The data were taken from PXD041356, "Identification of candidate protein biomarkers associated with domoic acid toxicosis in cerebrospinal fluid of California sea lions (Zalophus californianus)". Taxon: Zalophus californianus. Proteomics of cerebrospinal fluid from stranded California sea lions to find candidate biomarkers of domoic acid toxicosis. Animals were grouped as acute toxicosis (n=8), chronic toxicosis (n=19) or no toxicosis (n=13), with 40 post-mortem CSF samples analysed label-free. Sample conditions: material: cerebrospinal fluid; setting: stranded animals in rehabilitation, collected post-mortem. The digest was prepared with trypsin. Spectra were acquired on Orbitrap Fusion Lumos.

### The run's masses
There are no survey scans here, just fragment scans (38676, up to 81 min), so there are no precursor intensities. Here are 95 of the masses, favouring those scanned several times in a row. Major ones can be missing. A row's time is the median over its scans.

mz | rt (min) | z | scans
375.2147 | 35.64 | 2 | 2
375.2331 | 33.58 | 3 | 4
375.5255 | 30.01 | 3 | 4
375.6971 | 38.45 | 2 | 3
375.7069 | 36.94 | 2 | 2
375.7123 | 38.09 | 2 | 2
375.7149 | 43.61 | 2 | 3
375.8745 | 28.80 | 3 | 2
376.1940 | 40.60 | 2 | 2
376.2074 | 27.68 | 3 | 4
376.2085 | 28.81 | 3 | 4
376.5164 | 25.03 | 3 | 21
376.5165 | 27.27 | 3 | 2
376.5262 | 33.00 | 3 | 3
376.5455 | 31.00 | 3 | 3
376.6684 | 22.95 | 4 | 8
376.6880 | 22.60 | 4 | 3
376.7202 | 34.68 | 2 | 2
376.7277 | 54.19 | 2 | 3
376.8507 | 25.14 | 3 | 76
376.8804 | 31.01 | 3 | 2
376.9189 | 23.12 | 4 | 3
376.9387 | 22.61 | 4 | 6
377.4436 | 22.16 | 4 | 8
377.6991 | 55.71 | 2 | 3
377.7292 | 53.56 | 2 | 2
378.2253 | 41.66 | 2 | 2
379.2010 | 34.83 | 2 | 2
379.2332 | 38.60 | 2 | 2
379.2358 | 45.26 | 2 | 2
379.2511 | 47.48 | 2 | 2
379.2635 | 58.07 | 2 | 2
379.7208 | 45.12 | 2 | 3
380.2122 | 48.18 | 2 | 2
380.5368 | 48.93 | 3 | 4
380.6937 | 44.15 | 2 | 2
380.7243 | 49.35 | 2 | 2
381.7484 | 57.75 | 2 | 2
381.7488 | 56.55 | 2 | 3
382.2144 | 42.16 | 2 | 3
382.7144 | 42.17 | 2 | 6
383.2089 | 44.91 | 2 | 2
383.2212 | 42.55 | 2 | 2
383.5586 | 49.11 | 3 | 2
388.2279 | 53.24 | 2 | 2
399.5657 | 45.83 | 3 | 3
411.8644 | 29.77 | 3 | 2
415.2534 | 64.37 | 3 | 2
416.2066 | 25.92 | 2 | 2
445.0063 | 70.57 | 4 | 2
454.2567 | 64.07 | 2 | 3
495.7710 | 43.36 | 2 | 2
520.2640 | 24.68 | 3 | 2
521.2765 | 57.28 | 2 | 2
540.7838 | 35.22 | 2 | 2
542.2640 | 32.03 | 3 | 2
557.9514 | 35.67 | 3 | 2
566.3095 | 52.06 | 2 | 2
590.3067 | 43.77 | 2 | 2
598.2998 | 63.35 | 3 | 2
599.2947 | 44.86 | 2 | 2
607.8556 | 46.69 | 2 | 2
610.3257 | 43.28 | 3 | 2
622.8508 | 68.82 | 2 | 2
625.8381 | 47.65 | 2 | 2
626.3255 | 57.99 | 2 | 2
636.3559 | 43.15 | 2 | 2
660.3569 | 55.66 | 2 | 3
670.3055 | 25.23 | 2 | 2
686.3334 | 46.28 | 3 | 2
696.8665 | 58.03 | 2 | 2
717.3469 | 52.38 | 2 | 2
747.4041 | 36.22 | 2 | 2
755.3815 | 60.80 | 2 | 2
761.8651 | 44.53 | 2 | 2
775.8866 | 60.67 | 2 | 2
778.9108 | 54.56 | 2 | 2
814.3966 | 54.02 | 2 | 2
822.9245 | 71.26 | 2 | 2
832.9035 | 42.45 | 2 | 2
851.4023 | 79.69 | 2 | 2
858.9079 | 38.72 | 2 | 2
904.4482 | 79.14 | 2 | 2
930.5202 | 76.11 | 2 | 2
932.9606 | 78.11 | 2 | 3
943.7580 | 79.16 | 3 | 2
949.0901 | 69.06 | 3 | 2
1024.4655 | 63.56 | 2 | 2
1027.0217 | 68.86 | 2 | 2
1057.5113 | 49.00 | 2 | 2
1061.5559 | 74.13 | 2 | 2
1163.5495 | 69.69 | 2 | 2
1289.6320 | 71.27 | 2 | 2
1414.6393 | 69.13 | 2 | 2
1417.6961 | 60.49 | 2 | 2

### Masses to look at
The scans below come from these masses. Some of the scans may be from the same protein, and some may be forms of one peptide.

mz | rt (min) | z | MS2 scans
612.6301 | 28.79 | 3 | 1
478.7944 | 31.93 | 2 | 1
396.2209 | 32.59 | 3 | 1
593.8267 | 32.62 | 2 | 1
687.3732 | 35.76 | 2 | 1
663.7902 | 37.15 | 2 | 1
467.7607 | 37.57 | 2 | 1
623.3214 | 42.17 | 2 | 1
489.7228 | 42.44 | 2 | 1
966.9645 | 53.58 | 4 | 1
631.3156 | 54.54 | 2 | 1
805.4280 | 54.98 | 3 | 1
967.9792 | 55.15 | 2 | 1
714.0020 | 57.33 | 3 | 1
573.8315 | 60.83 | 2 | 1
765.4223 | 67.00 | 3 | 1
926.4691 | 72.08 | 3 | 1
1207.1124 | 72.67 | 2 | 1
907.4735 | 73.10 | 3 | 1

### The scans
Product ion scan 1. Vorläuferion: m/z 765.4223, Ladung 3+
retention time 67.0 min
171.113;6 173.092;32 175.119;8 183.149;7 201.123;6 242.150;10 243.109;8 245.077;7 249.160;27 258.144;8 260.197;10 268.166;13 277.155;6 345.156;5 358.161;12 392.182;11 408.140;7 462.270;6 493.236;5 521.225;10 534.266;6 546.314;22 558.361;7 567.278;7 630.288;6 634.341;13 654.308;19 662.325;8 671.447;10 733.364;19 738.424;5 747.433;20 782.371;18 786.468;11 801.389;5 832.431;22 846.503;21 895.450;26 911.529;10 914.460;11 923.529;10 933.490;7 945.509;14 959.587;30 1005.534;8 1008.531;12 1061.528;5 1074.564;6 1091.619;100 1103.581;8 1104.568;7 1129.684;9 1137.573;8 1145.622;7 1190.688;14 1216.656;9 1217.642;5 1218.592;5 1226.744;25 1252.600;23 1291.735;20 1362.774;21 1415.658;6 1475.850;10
Candidate sequences: {"TAIGSFNGALATVPAHDLGAAVIK": "99%"}
Source protein: Acetyl-CoA acetyltransferase, cytosolic (ACAT2, A0A6J2DUA2)
Fragment ions:
260.197  y2
558.361  y6
671.447  y7
786.468  y8
923.529  y9
462.270  y9++
1091.619  y11
546.314  y11++
1190.688  y12
1291.735  y13
1362.774  y14
1475.850  y15
173.092  b2
1104.568  b12
268.166  b3-H2O
801.389  b9-H2O
242.150  AIG internal
243.109  NGA internal
258.144  IGS internal
534.266  PAHDL internal

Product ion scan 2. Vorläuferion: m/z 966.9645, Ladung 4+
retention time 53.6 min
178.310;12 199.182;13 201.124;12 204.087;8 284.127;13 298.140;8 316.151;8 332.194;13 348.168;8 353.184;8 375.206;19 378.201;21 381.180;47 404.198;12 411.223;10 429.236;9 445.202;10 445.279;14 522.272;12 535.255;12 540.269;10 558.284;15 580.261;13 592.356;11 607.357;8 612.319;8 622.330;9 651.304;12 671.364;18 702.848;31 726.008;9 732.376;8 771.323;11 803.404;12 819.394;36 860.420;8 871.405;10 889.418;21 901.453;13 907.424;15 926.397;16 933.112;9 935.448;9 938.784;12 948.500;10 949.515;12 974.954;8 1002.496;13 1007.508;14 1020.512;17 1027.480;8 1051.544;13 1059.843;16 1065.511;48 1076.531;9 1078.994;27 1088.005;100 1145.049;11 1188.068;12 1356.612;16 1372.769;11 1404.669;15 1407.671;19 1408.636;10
Candidate sequences: {"LLDSLEPPGEPGPSTSIPENDTVDGRDEKPAASDSSGK": "90%"}
Source protein: Protein TFG isoform X1 (TFG, A0A6J2C138)
Fragment ions:
378.201  y4
580.261  y6
651.304  y7
819.394  y9
1076.531  y11
1404.669  y14
702.848  y14++
540.269  y16+++
860.420  y17++
974.954  y19++
1088.005  y21++
1188.068  y23++
1407.671  y28++
938.784  y28+++
1065.511  y32+++
429.236  b4
671.364  b6
1051.544  b10
1078.994  y21-H2O++
411.223  b4-H2O
199.182  a2
201.124  SL internal
284.127  PGE internal
381.180  EPPG internal
535.255  PPGEPG internal

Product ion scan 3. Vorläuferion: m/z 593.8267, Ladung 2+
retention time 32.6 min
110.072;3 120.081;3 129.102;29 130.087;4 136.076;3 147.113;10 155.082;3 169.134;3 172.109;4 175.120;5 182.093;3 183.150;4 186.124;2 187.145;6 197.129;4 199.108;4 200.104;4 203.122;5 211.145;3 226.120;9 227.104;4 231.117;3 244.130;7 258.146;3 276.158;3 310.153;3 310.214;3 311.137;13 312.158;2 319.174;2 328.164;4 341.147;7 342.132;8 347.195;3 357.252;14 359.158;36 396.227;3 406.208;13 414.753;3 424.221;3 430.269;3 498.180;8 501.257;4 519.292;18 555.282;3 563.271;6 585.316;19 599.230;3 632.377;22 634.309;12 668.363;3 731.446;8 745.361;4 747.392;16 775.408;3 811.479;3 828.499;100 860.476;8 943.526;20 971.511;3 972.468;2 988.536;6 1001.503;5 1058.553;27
Candidate sequences: {"KDDPVLLSSGR": "99%"}
Source protein: Protein-L-isoaspartate O-methyltransferase (PCMT1, A0A6J2DV60)
Fragment ions:
175.120  y1
319.174  y3
406.208  y4
519.292  y5
632.377  y6
731.446  y7
828.499  y8
414.753  y8++
943.526  y9
1058.553  y10
244.130  b2
359.158  b3
555.282  b5
668.363  b6
811.479  y8-NH3
226.120  b2-H2O
227.104  b2-NH3
341.147  b3-H2O
342.132  b3-NH3
585.316  prec-NH3++
169.134  PV-CO internal
197.129  PV internal
310.214  PVL internal
312.158  DPV internal
Likely interfering peptide: QAQILASEAEK (2+, m/z 594.32): y1 147.113, b2 200.104, y2 276.158, b3 328.164, y3 347.195, y5 563.271, y6 634.309, y7 747.392, y8 860.476, y9 988.536

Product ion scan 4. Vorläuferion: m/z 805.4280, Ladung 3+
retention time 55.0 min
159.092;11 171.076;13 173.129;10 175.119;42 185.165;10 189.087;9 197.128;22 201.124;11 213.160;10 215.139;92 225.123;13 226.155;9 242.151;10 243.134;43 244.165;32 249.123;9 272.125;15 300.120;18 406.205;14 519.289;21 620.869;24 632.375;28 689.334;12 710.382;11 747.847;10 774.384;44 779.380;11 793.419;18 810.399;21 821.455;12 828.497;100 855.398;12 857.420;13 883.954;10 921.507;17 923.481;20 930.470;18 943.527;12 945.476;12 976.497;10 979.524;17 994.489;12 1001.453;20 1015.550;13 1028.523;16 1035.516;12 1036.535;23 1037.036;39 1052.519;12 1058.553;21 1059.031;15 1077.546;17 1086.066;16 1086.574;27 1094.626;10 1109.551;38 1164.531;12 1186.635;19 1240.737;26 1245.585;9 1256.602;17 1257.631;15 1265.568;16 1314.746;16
Candidate sequences: {"ELVDDSINNVKKDDPVLLSSGR at M+1": "99%"}
Source protein: Protein-L-isoaspartate O-methyltransferase (PCMT1, A0A6J2DV60)
Fragment ions:
175.119  y1
406.205  y4
519.289  y5
632.375  y6
828.497  y8
943.527  y9
1058.553  y10
1186.635  y11
1314.746  y12
821.455  y15++
921.507  y17++
1036.535  y19++
1086.066  y20++
243.134  b2
1077.546  y20-NH3++
225.123  b2-H2O
215.139  a2
1037.036  y19++ isotope
1086.574  y20++ isotope

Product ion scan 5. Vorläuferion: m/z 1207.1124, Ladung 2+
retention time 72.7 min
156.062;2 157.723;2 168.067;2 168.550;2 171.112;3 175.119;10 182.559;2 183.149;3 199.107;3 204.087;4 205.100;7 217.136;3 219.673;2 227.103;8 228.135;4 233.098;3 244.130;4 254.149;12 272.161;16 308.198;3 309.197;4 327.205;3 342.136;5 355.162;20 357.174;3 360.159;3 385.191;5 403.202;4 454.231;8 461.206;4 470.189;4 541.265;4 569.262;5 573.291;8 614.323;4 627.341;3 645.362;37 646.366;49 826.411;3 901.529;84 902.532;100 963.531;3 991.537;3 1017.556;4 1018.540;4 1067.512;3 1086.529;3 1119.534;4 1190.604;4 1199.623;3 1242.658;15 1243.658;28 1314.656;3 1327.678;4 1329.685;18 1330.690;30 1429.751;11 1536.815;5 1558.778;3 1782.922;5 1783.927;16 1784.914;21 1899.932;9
Candidate sequences: {"GLTMLDPEQVSPEDPGAQFLIR": "90%"}
Source protein: SUMO-activating enzyme subunit 1 (SAE1, A0A6J2F2W9)
Fragment ions:
175.119  y1
901.529  y8
1242.658  y11
1329.685  y12
1782.922  y16
171.112  b2
272.161  b3
403.202  b4
254.149  b3-H2O
385.191  b4-H2O
1067.512  b10-NH3
355.162  PEQ internal
360.159  MLD internal
454.231  PEQV internal
461.206  TMLD internal
470.189  DPEQ internal
541.265  PEQVS internal

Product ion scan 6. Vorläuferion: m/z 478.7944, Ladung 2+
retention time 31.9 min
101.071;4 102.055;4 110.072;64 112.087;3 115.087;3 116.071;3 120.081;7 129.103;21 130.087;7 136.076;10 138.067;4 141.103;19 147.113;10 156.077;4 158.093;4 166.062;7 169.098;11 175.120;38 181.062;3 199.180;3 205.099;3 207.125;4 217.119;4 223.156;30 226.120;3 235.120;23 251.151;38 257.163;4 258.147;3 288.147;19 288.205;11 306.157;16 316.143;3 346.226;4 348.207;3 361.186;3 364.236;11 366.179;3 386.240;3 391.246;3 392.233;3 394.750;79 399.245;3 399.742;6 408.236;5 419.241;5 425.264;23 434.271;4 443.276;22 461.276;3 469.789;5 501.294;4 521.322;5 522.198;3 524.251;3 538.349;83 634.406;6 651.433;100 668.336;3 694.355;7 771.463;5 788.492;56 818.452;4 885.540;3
Candidate sequences: {"APHLIHLR": "99%"}
Source protein: Acetyl-CoA acetyltransferase, cytosolic (ACAT2, A0A6J2DUA2)
Fragment ions:
175.120  y1
288.205  y2
425.264  y3
538.349  y4
651.433  y5
788.492  y6
394.750  y6++
885.540  y7
443.276  y7++
169.098  b2
306.157  b3
419.241  b4
158.093  y1-NH3
408.236  y3-NH3
521.322  y4-NH3
634.406  y5-NH3
771.463  y6-NH3
386.240  y6-NH3++
288.147  b3-H2O
141.103  a2
391.246  a4
469.789  prec-H2O++
207.125  PH-CO internal
223.156  HL-CO internal
235.120  PH internal
251.151  HL internal
348.207  PHL internal
364.236  HLI internal
501.294  HLIH internal
110.072  imm(H)
112.087  imm(R-NH3)

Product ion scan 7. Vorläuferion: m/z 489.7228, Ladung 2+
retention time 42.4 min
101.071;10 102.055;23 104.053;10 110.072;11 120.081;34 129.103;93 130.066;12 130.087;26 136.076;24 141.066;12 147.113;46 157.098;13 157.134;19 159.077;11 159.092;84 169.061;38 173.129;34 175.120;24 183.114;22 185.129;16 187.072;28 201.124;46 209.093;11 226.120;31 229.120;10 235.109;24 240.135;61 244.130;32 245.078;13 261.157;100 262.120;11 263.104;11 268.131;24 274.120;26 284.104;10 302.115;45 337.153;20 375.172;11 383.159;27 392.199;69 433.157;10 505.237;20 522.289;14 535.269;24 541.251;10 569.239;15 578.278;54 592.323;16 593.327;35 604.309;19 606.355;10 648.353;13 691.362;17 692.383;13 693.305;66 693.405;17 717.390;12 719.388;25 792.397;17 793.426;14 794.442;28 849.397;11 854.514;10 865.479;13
Candidate sequences: {"EGVDWMNK": "99%"}
Source protein: NADH dehydrogenase [ubiquinone] flavoprotein 1, mitochondrial (NDUFV1, A0A6J2C470)
Fragment ions:
147.113  y1
261.157  y2
392.199  y3
578.278  y4
693.305  y5
849.397  y7
187.072  b2
129.103  y1-H2O
130.087  y1-NH3
244.130  y2-NH3
375.172  y3-NH3
169.061  b2-H2O
268.131  b3-H2O
383.159  b4-H2O
569.239  b5-H2O
102.055  a1
159.077  a2
157.098  GV internal
274.120  DW-CO internal
302.115  DW internal
433.157  DWM internal
104.053  imm(M)
159.092  imm(W)

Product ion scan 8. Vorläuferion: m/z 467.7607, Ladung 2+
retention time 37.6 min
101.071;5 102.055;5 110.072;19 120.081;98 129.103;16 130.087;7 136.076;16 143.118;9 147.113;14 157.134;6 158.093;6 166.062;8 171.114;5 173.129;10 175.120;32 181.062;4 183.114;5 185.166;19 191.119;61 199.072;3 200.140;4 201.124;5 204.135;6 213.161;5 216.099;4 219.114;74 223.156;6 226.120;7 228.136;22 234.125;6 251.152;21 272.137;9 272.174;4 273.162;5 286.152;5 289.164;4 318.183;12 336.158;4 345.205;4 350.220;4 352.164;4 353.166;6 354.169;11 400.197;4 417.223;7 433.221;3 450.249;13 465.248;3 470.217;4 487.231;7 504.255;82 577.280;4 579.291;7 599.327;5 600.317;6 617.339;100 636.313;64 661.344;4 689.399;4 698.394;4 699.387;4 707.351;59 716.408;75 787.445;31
Candidate sequences: {"FAVLSQNR": "99%"}
Source protein: Acetyl-CoA acetyltransferase, cytosolic (ACAT2, A0A6J2DUA2)
Fragment ions:
175.120  y1
289.164  y2
417.223  y3
504.255  y4
617.339  y5
716.408  y6
787.445  y7
219.114  b2
318.183  b3
158.093  y1-NH3
272.137  y2-NH3
400.197  y3-NH3
487.231  y4-NH3
599.327  y5-H2O
600.317  y5-NH3
698.394  y6-H2O
699.387  y6-NH3
191.119  a2
143.118  AV-CO internal
171.114  AV internal
173.129  LS-CO internal
183.114  LS-H2O internal
185.166  VL-CO internal
201.124  LS internal
213.161  VL internal
216.099  SQ internal
101.071  imm(Q)
120.081  imm(F)

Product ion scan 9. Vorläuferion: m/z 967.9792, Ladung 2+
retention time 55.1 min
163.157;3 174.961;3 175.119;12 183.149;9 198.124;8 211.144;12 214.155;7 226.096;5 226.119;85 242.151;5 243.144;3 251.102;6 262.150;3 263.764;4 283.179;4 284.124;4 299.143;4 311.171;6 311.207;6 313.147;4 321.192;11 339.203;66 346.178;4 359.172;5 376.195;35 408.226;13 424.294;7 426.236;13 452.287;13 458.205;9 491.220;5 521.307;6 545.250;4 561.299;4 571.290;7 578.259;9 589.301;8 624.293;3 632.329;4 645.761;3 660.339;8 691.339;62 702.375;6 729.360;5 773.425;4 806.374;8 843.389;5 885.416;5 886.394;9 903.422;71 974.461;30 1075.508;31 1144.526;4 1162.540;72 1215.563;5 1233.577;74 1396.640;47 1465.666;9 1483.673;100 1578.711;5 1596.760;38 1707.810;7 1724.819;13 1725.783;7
Candidate sequences: {"IPQISYASTAPDLSDNSR": "99%"}
Source protein: Metabotropic glutamate receptor 4 isoform X1 (GRM4, A0A6J2DTV7)
Fragment ions:
175.119  y1
262.150  y2
376.195  y3
491.220  y4
578.259  y5
691.339  y6
806.374  y7
903.422  y8
974.461  y9
1075.508  y10
1162.540  y11
1233.577  y12
1396.640  y13
1483.673  y14
1596.760  y15
1724.819  y16
211.144  b2
339.203  b3
452.287  b4
773.425  b7
359.172  y3-NH3
885.416  y8-H2O
886.394  y8-NH3
1144.526  y11-H2O
1215.563  y12-H2O
1465.666  y14-H2O
1707.810  y16-NH3
321.192  b3-H2O
521.307  b5-H2O
183.149  a2
311.207  a3
424.294  a4
198.124  PQ-CO internal
214.155  QI-CO internal
226.119  PQ internal
242.151  QI internal
251.102  SY internal
284.124  APD internal
426.236  PQIS internal
589.301  PQISY internal
660.339  PQISYA internal

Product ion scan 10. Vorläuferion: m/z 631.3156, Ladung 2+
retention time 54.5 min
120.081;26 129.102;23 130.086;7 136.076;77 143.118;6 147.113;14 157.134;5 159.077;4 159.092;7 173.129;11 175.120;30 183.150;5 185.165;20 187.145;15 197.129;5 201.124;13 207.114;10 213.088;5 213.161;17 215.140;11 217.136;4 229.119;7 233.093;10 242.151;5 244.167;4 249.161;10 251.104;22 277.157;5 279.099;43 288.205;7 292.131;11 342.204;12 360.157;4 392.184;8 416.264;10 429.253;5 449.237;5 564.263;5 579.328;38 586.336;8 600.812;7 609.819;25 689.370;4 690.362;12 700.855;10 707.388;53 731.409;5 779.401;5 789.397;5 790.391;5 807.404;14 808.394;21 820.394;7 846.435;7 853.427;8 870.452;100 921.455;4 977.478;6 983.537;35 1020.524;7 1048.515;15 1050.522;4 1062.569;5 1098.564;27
Candidate sequences: {"YDIYQYQLR": "99%"}
Source protein: Metabotropic glutamate receptor 4 isoform X1 (GRM4, A0A6J2DTV7)
Fragment ions:
175.120  y1
288.205  y2
416.264  y3
579.328  y4
707.388  y5
870.452  y6
983.537  y7
1098.564  y8
279.099  b2
392.184  b3
690.362  y5-NH3
853.427  y6-NH3
251.104  a2
201.124  DI-CO internal
229.119  DI internal
242.151  QL internal
249.161  IY-CO internal
277.157  IY internal
292.131  YQ internal
136.076  imm(Y)

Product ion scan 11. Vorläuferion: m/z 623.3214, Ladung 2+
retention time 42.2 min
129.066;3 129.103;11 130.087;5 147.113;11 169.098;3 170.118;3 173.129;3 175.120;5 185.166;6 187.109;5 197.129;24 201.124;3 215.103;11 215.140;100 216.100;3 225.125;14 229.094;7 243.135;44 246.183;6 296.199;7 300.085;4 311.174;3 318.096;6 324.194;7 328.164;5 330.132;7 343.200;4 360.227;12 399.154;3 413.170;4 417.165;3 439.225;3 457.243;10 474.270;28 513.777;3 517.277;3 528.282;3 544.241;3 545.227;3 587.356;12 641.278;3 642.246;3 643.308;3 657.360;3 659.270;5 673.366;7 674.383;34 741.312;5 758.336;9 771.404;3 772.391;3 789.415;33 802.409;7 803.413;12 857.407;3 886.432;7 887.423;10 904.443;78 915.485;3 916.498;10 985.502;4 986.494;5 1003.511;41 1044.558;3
Candidate sequences: {"ELVDDSINNVK": "99%"}
Source protein: Protein-L-isoaspartate O-methyltransferase (PCMT1, A0A6J2DV60)
Fragment ions:
147.113  y1
246.183  y2
360.227  y3
474.270  y4
587.356  y5
674.383  y6
789.415  y7
904.443  y8
1003.511  y9
243.135  b2
129.103  y1-H2O
130.087  y1-NH3
343.200  y3-NH3
457.243  y4-NH3
657.360  y6-NH3
771.404  y7-H2O
772.391  y7-NH3
887.423  y8-NH3
985.502  y9-H2O
986.494  y9-NH3
225.125  b2-H2O
324.194  b3-H2O
439.225  b4-H2O
641.278  b6-H2O
215.140  a2
173.129  SI-CO internal
187.109  VD-CO internal
201.124  SI internal
215.103  VD internal
229.094  NN internal
300.085  DDS-H2O internal
318.096  DDS internal
328.164  NNV internal
330.132  VDD internal
417.165  VDDS internal

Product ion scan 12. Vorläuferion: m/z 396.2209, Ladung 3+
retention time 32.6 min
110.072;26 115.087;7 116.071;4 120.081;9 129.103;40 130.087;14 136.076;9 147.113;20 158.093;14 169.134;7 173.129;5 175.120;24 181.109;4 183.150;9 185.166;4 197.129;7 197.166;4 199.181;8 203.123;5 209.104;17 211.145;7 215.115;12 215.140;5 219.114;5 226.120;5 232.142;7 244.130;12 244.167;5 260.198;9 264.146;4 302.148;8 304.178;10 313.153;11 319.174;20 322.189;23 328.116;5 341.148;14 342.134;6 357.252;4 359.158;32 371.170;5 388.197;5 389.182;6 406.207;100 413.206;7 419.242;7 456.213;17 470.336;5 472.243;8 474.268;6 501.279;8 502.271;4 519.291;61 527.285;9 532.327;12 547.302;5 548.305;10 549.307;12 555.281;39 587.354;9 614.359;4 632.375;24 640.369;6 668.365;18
The same neutral mass as scan 3, at another charge and at about the same time. Shared peaks include that scan's b3, b5, b6, y1, y3, y4, y5 and y6.
Candidate sequences: {"KDDPVLLSSGR": "99%"}
Source protein: Protein-L-isoaspartate O-methyltransferase (PCMT1, A0A6J2DV60)
Fragment ions:
175.120  y1
232.142  y2
319.174  y3
406.207  y4
519.291  y5
632.375  y6
244.130  b2
359.158  b3
456.213  b4
555.281  b5
668.365  b6
158.093  y1-NH3
215.115  y2-NH3
302.148  y3-NH3
388.197  y4-H2O
389.182  y4-NH3
501.279  y5-H2O
614.359  y6-H2O
226.120  b2-H2O
341.148  b3-H2O
342.134  b3-NH3
527.285  a5
640.369  a6
169.134  PV-CO internal
197.129  PV internal
328.116  DDP internal

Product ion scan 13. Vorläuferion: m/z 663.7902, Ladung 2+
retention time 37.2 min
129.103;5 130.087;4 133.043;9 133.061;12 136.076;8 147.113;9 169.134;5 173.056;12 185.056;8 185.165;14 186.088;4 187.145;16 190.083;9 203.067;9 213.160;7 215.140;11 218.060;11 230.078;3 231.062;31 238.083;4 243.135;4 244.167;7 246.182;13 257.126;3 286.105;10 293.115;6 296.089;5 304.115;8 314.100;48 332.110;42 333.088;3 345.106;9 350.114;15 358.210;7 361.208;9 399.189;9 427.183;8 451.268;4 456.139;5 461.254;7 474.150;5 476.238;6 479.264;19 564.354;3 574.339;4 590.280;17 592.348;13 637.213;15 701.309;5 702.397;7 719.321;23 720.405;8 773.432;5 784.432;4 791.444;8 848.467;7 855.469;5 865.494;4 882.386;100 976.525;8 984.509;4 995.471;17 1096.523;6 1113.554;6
Candidate sequences: {"DDTIYENDDVK": "99%"}
Source protein: Cytochrome b-c1 complex subunit 7 (LOC113916725, A0A6J2CBK7)
Fragment ions:
147.113  y1
246.182  y2
361.208  y3
476.238  y4
590.280  y5
719.321  y6
882.386  y7
995.471  y8
1096.523  y9
231.062  b2
332.110  b3
129.103  y1-H2O
130.087  y1-NH3
701.309  y6-H2O
314.100  b3-H2O
427.183  b4-H2O
203.067  a2
304.115  a3
187.145  TI-CO internal
215.140  TI internal
230.078  ND internal
293.115  YE internal
345.106  NDD internal
474.150  ENDD internal
136.076  imm(Y)

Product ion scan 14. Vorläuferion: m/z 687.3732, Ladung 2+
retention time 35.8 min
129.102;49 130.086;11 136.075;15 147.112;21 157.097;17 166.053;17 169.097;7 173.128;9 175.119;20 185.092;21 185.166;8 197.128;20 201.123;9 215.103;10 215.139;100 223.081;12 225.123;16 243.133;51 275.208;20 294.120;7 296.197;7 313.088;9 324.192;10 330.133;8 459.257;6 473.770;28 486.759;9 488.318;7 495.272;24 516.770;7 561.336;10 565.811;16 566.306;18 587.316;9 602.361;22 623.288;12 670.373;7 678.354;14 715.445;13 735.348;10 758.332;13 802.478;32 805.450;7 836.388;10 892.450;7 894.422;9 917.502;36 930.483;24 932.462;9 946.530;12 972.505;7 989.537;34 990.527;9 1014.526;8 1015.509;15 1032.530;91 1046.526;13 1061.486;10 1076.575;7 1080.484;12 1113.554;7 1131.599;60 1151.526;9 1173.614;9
Relative to scan 11, the neutral mass is about 128.10 Da heavier. Recurring here: that scan's b2 and y1. Shifted by that mass: that scan's y3 to 488.318 (y4 here), y4 to 602.361 (y5 here), y5 to 715.445 (y6 here), y6 to 802.478 (y7 here), y7 to 917.502 (y8 here).
Candidate sequences: {"ELVDDSINNVKK": "90%"}
Source protein: Protein-L-isoaspartate O-methyltransferase (PCMT1, A0A6J2DV60)
Fragment ions:
147.112  y1
275.208  y2
488.318  y4
602.361  y5
715.445  y6
802.478  y7
917.502  y8
459.257  y8++
1032.530  y9
516.770  y9++
1131.599  y10
566.306  y10++
243.133  b2
129.102  y1-H2O
130.086  y1-NH3
1014.526  y9-H2O
1015.509  y9-NH3
225.123  b2-H2O
324.192  b3-H2O
215.139  a2
678.354  prec-H2O++
173.128  SI-CO internal
201.123  SI internal
215.103  VD internal

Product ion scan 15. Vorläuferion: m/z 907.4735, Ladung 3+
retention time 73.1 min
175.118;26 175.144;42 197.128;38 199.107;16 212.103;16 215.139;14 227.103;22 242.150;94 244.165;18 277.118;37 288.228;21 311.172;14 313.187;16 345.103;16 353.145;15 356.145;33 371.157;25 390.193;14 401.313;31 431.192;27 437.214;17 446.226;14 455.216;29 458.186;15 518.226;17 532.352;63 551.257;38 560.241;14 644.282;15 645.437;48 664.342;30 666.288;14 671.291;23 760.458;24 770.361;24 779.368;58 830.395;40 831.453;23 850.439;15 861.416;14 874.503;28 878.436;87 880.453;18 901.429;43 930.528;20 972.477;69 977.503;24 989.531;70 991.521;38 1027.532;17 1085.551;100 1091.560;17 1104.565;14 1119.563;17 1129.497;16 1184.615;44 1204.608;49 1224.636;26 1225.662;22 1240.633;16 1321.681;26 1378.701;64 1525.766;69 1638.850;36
Candidate sequences: {"AAVAPEEVSEVIFGHVLAAGCGQNPVR": "90%"}
Source protein: Acetyl-CoA acetyltransferase, cytosolic (ACAT2, A0A6J2DUA2)
Fragment ions:
175.118  y1
830.395  y8
901.429  y9
972.477  y10
1085.551  y11
1184.615  y12
1321.681  y13
1378.701  y14
1525.766  y15
1638.850  y16
977.503  y19++
1091.560  y21++
1204.608  y23++
242.150  b3
313.187  b4
311.172  NPV internal
356.145  PEE internal
455.216  PEEV internal
671.291  PEEVSE internal

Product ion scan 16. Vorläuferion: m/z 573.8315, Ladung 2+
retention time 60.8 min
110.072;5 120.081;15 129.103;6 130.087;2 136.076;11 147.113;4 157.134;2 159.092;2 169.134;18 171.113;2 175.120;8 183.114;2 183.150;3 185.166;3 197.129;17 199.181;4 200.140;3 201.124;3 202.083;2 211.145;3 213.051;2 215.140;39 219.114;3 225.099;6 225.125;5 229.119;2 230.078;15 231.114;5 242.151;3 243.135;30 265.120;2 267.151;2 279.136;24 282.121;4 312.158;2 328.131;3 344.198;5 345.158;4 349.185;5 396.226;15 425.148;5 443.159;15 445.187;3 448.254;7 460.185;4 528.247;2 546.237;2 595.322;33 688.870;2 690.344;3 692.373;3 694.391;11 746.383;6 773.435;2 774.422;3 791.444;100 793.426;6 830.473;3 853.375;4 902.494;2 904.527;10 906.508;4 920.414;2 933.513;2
Candidate sequences: {"EIIPVFVSSR": "99%"}
Source protein: Acetyl-CoA acetyltransferase, cytosolic (ACAT2, A0A6J2DUA2)
Fragment ions:
175.120  y1
349.185  y3
448.254  y4
595.322  y5
694.391  y6
791.444  y7
396.226  y7++
904.527  y8
243.135  b2
773.435  y7-H2O
774.422  y7-NH3
225.125  b2-H2O
215.140  a2
169.134  PV-CO internal
183.150  IP-CO internal
197.129  PV internal
211.145  IP internal
344.198  PVF internal
120.081  imm(F)

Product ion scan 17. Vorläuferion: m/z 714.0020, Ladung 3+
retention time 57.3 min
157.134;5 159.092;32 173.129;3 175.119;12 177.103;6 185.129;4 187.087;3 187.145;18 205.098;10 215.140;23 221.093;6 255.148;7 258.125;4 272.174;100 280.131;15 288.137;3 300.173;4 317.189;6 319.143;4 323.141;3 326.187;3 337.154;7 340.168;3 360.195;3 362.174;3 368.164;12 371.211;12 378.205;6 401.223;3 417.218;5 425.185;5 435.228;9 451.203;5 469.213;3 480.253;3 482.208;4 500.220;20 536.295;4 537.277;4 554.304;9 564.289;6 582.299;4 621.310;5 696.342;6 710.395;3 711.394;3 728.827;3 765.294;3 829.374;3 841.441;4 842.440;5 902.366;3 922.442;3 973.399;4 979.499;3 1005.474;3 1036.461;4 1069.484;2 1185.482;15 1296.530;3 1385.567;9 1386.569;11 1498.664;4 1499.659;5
Candidate sequences: {"LAWLAEPDAHSHFDYDPR": "90%"}
Source protein: Potassium voltage-gated channel subfamily C member 1 (KCNC1, A0A6J2BRS9)
Fragment ions:
175.119  y1
272.174  y2
1036.461  y8
728.827  y12++
185.129  b2
371.211  b3
255.148  y2-NH3
157.134  a2
159.092  imm(W)

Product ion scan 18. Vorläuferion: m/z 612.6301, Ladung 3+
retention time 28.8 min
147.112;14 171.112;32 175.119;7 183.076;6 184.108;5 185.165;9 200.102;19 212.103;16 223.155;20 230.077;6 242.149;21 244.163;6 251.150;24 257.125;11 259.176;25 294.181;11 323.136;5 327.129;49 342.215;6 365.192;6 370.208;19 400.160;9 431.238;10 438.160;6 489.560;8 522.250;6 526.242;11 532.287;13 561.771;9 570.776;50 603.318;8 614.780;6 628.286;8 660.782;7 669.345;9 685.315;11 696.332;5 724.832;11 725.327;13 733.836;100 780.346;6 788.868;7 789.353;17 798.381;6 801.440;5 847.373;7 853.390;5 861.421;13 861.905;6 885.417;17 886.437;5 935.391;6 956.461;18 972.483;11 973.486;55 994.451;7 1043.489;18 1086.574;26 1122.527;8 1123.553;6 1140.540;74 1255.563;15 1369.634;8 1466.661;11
Candidate sequences: {"IGAQPNDPSASEHTHFK": "99%"}
Source protein: Potassium voltage-gated channel subfamily C member 1 (KCNC1, A0A6J2BRS9)
Fragment ions:
147.112  y1
294.181  y2
431.238  y3
532.287  y4
669.345  y5
798.381  y6
885.417  y7
956.461  y8
1043.489  y9
522.250  y9++
1140.540  y10
570.776  y10++
1255.563  y11
628.286  y11++
685.315  y12++
1466.661  y13
733.836  y13++
861.905  y16++
171.112  b2
242.149  b3
370.208  b4
696.332  b7
1122.527  y10-H2O
561.771  y10-H2O++
724.832  y13-H2O++
725.327  y13-NH3++
788.868  y14-H2O++
789.353  y14-NH3++
853.390  y16-NH3++
342.215  a4
184.108  PN-CO internal
200.102  AQ internal
212.103  PN internal
230.077  ND internal
257.125  GAQ internal
327.129  PND internal

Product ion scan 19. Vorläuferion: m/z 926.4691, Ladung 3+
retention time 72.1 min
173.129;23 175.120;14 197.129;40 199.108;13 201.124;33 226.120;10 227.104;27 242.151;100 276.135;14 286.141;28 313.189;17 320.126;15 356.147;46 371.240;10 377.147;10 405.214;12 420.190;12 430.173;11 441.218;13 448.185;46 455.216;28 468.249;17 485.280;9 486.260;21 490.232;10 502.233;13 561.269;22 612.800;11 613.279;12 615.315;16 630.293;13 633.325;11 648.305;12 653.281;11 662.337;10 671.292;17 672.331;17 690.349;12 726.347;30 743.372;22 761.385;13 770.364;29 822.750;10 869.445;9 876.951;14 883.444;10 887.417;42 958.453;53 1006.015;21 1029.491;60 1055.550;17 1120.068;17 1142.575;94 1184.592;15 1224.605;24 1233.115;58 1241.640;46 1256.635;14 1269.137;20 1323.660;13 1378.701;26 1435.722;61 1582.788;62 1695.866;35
Compared with scan 15, this peptide measures about 56.99 Da heavier. Recurring here: that scan's b3, b4 and y1. Moved by the same mass, divided by the ion's charge: that scan's y16 to 1695.866, y19++ to 1006.015, y21++ to 1120.068, y23++ to 1233.115.
Candidate sequences: {"AAVAPEEVSEVIFGHVLAAGC[+57.0215]GQNPVR": "90%"}
Source protein: Acetyl-CoA acetyltransferase, cytosolic (ACAT2, A0A6J2DUA2)
Fragment ions:
175.120  y1
371.240  y3
485.280  y4
887.417  y8
958.453  y9
1029.491  y10
1142.575  y11
1241.640  y12
1378.701  y13
1435.722  y14
1582.788  y15
1695.866  y16
1006.015  y19++
1055.550  y20++
1120.068  y21++
1184.592  y22++
1233.115  y23++
242.151  b3
313.189  b4
1224.605  y12-NH3
197.129  PV internal
199.108  PE-CO internal
227.104  PE internal
356.147  PEE internal
455.216  PEEV internal
671.292  PEEVSE internal

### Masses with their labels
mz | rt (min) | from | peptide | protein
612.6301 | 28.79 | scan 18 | IGAQPNDPSASEHTHFK | KCNC1
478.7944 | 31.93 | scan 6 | APHLIHLR | ACAT2
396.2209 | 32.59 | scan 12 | KDDPVLLSSGR | PCMT1
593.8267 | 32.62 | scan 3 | KDDPVLLSSGR | PCMT1
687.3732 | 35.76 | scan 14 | ELVDDSINNVKK | PCMT1
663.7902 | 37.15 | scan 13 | DDTIYENDDVK | Cytochrome b-c1 complex subunit 7 (A0A6J2CBK7)
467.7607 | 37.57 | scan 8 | FAVLSQNR | ACAT2
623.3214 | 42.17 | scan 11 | ELVDDSINNVK | PCMT1
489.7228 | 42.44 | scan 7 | EGVDWMNK | NDUFV1
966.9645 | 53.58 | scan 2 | LLDSLEPPGEPGPSTSIPENDTVDGRDEKPAASDSSGK | TFG
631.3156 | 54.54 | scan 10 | YDIYQYQLR | GRM4
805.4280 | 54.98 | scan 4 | ELVDDSINNVKKDDPVLLSSGR at M+1 | PCMT1
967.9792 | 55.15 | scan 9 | IPQISYASTAPDLSDNSR | GRM4
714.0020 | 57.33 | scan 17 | LAWLAEPDAHSHFDYDPR | KCNC1
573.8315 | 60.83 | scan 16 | EIIPVFVSSR | ACAT2
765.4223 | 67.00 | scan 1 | TAIGSFNGALATVPAHDLGAAVIK | ACAT2
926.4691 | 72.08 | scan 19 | AAVAPEEVSEVIFGHVLAAGC[+57.0215]GQNPVR | ACAT2
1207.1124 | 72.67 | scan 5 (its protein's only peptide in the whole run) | GLTMLDPEQVSPEDPGAQFLIR | SAE1 (rests on one peptide)
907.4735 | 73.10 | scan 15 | AAVAPEEVSEVIFGHVLAAGCGQNPVR | ACAT2

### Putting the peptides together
- Scans 1, 6, 8, 15, 16 and 19: 5 peptides of Acetyl-CoA acetyltransferase, cytosolic (ACAT2, A0A6J2DUA2). These scans cover residues 16-39, 45-71, 125-132, 181-188 and 201-210 of its 397 residues.
- Scans 3, 4, 11, 12 and 14: 4 peptides of Protein-L-isoaspartate O-methyltransferase (PCMT1, A0A6J2DV60). These scans cover residues 172-193 of its 286 residues.
- Scans 9 and 10: 2 peptides of Metabotropic glutamate receptor 4 isoform X1 (GRM4, A0A6J2DTV7). These scans cover residues 174-191 and 475-483 of its 912 residues.
- Scans 17 and 18: 2 peptides of Potassium voltage-gated channel subfamily C member 1 (KCNC1, A0A6J2BRS9). These scans cover residues 34-51 and 369-385 of its 585 residues.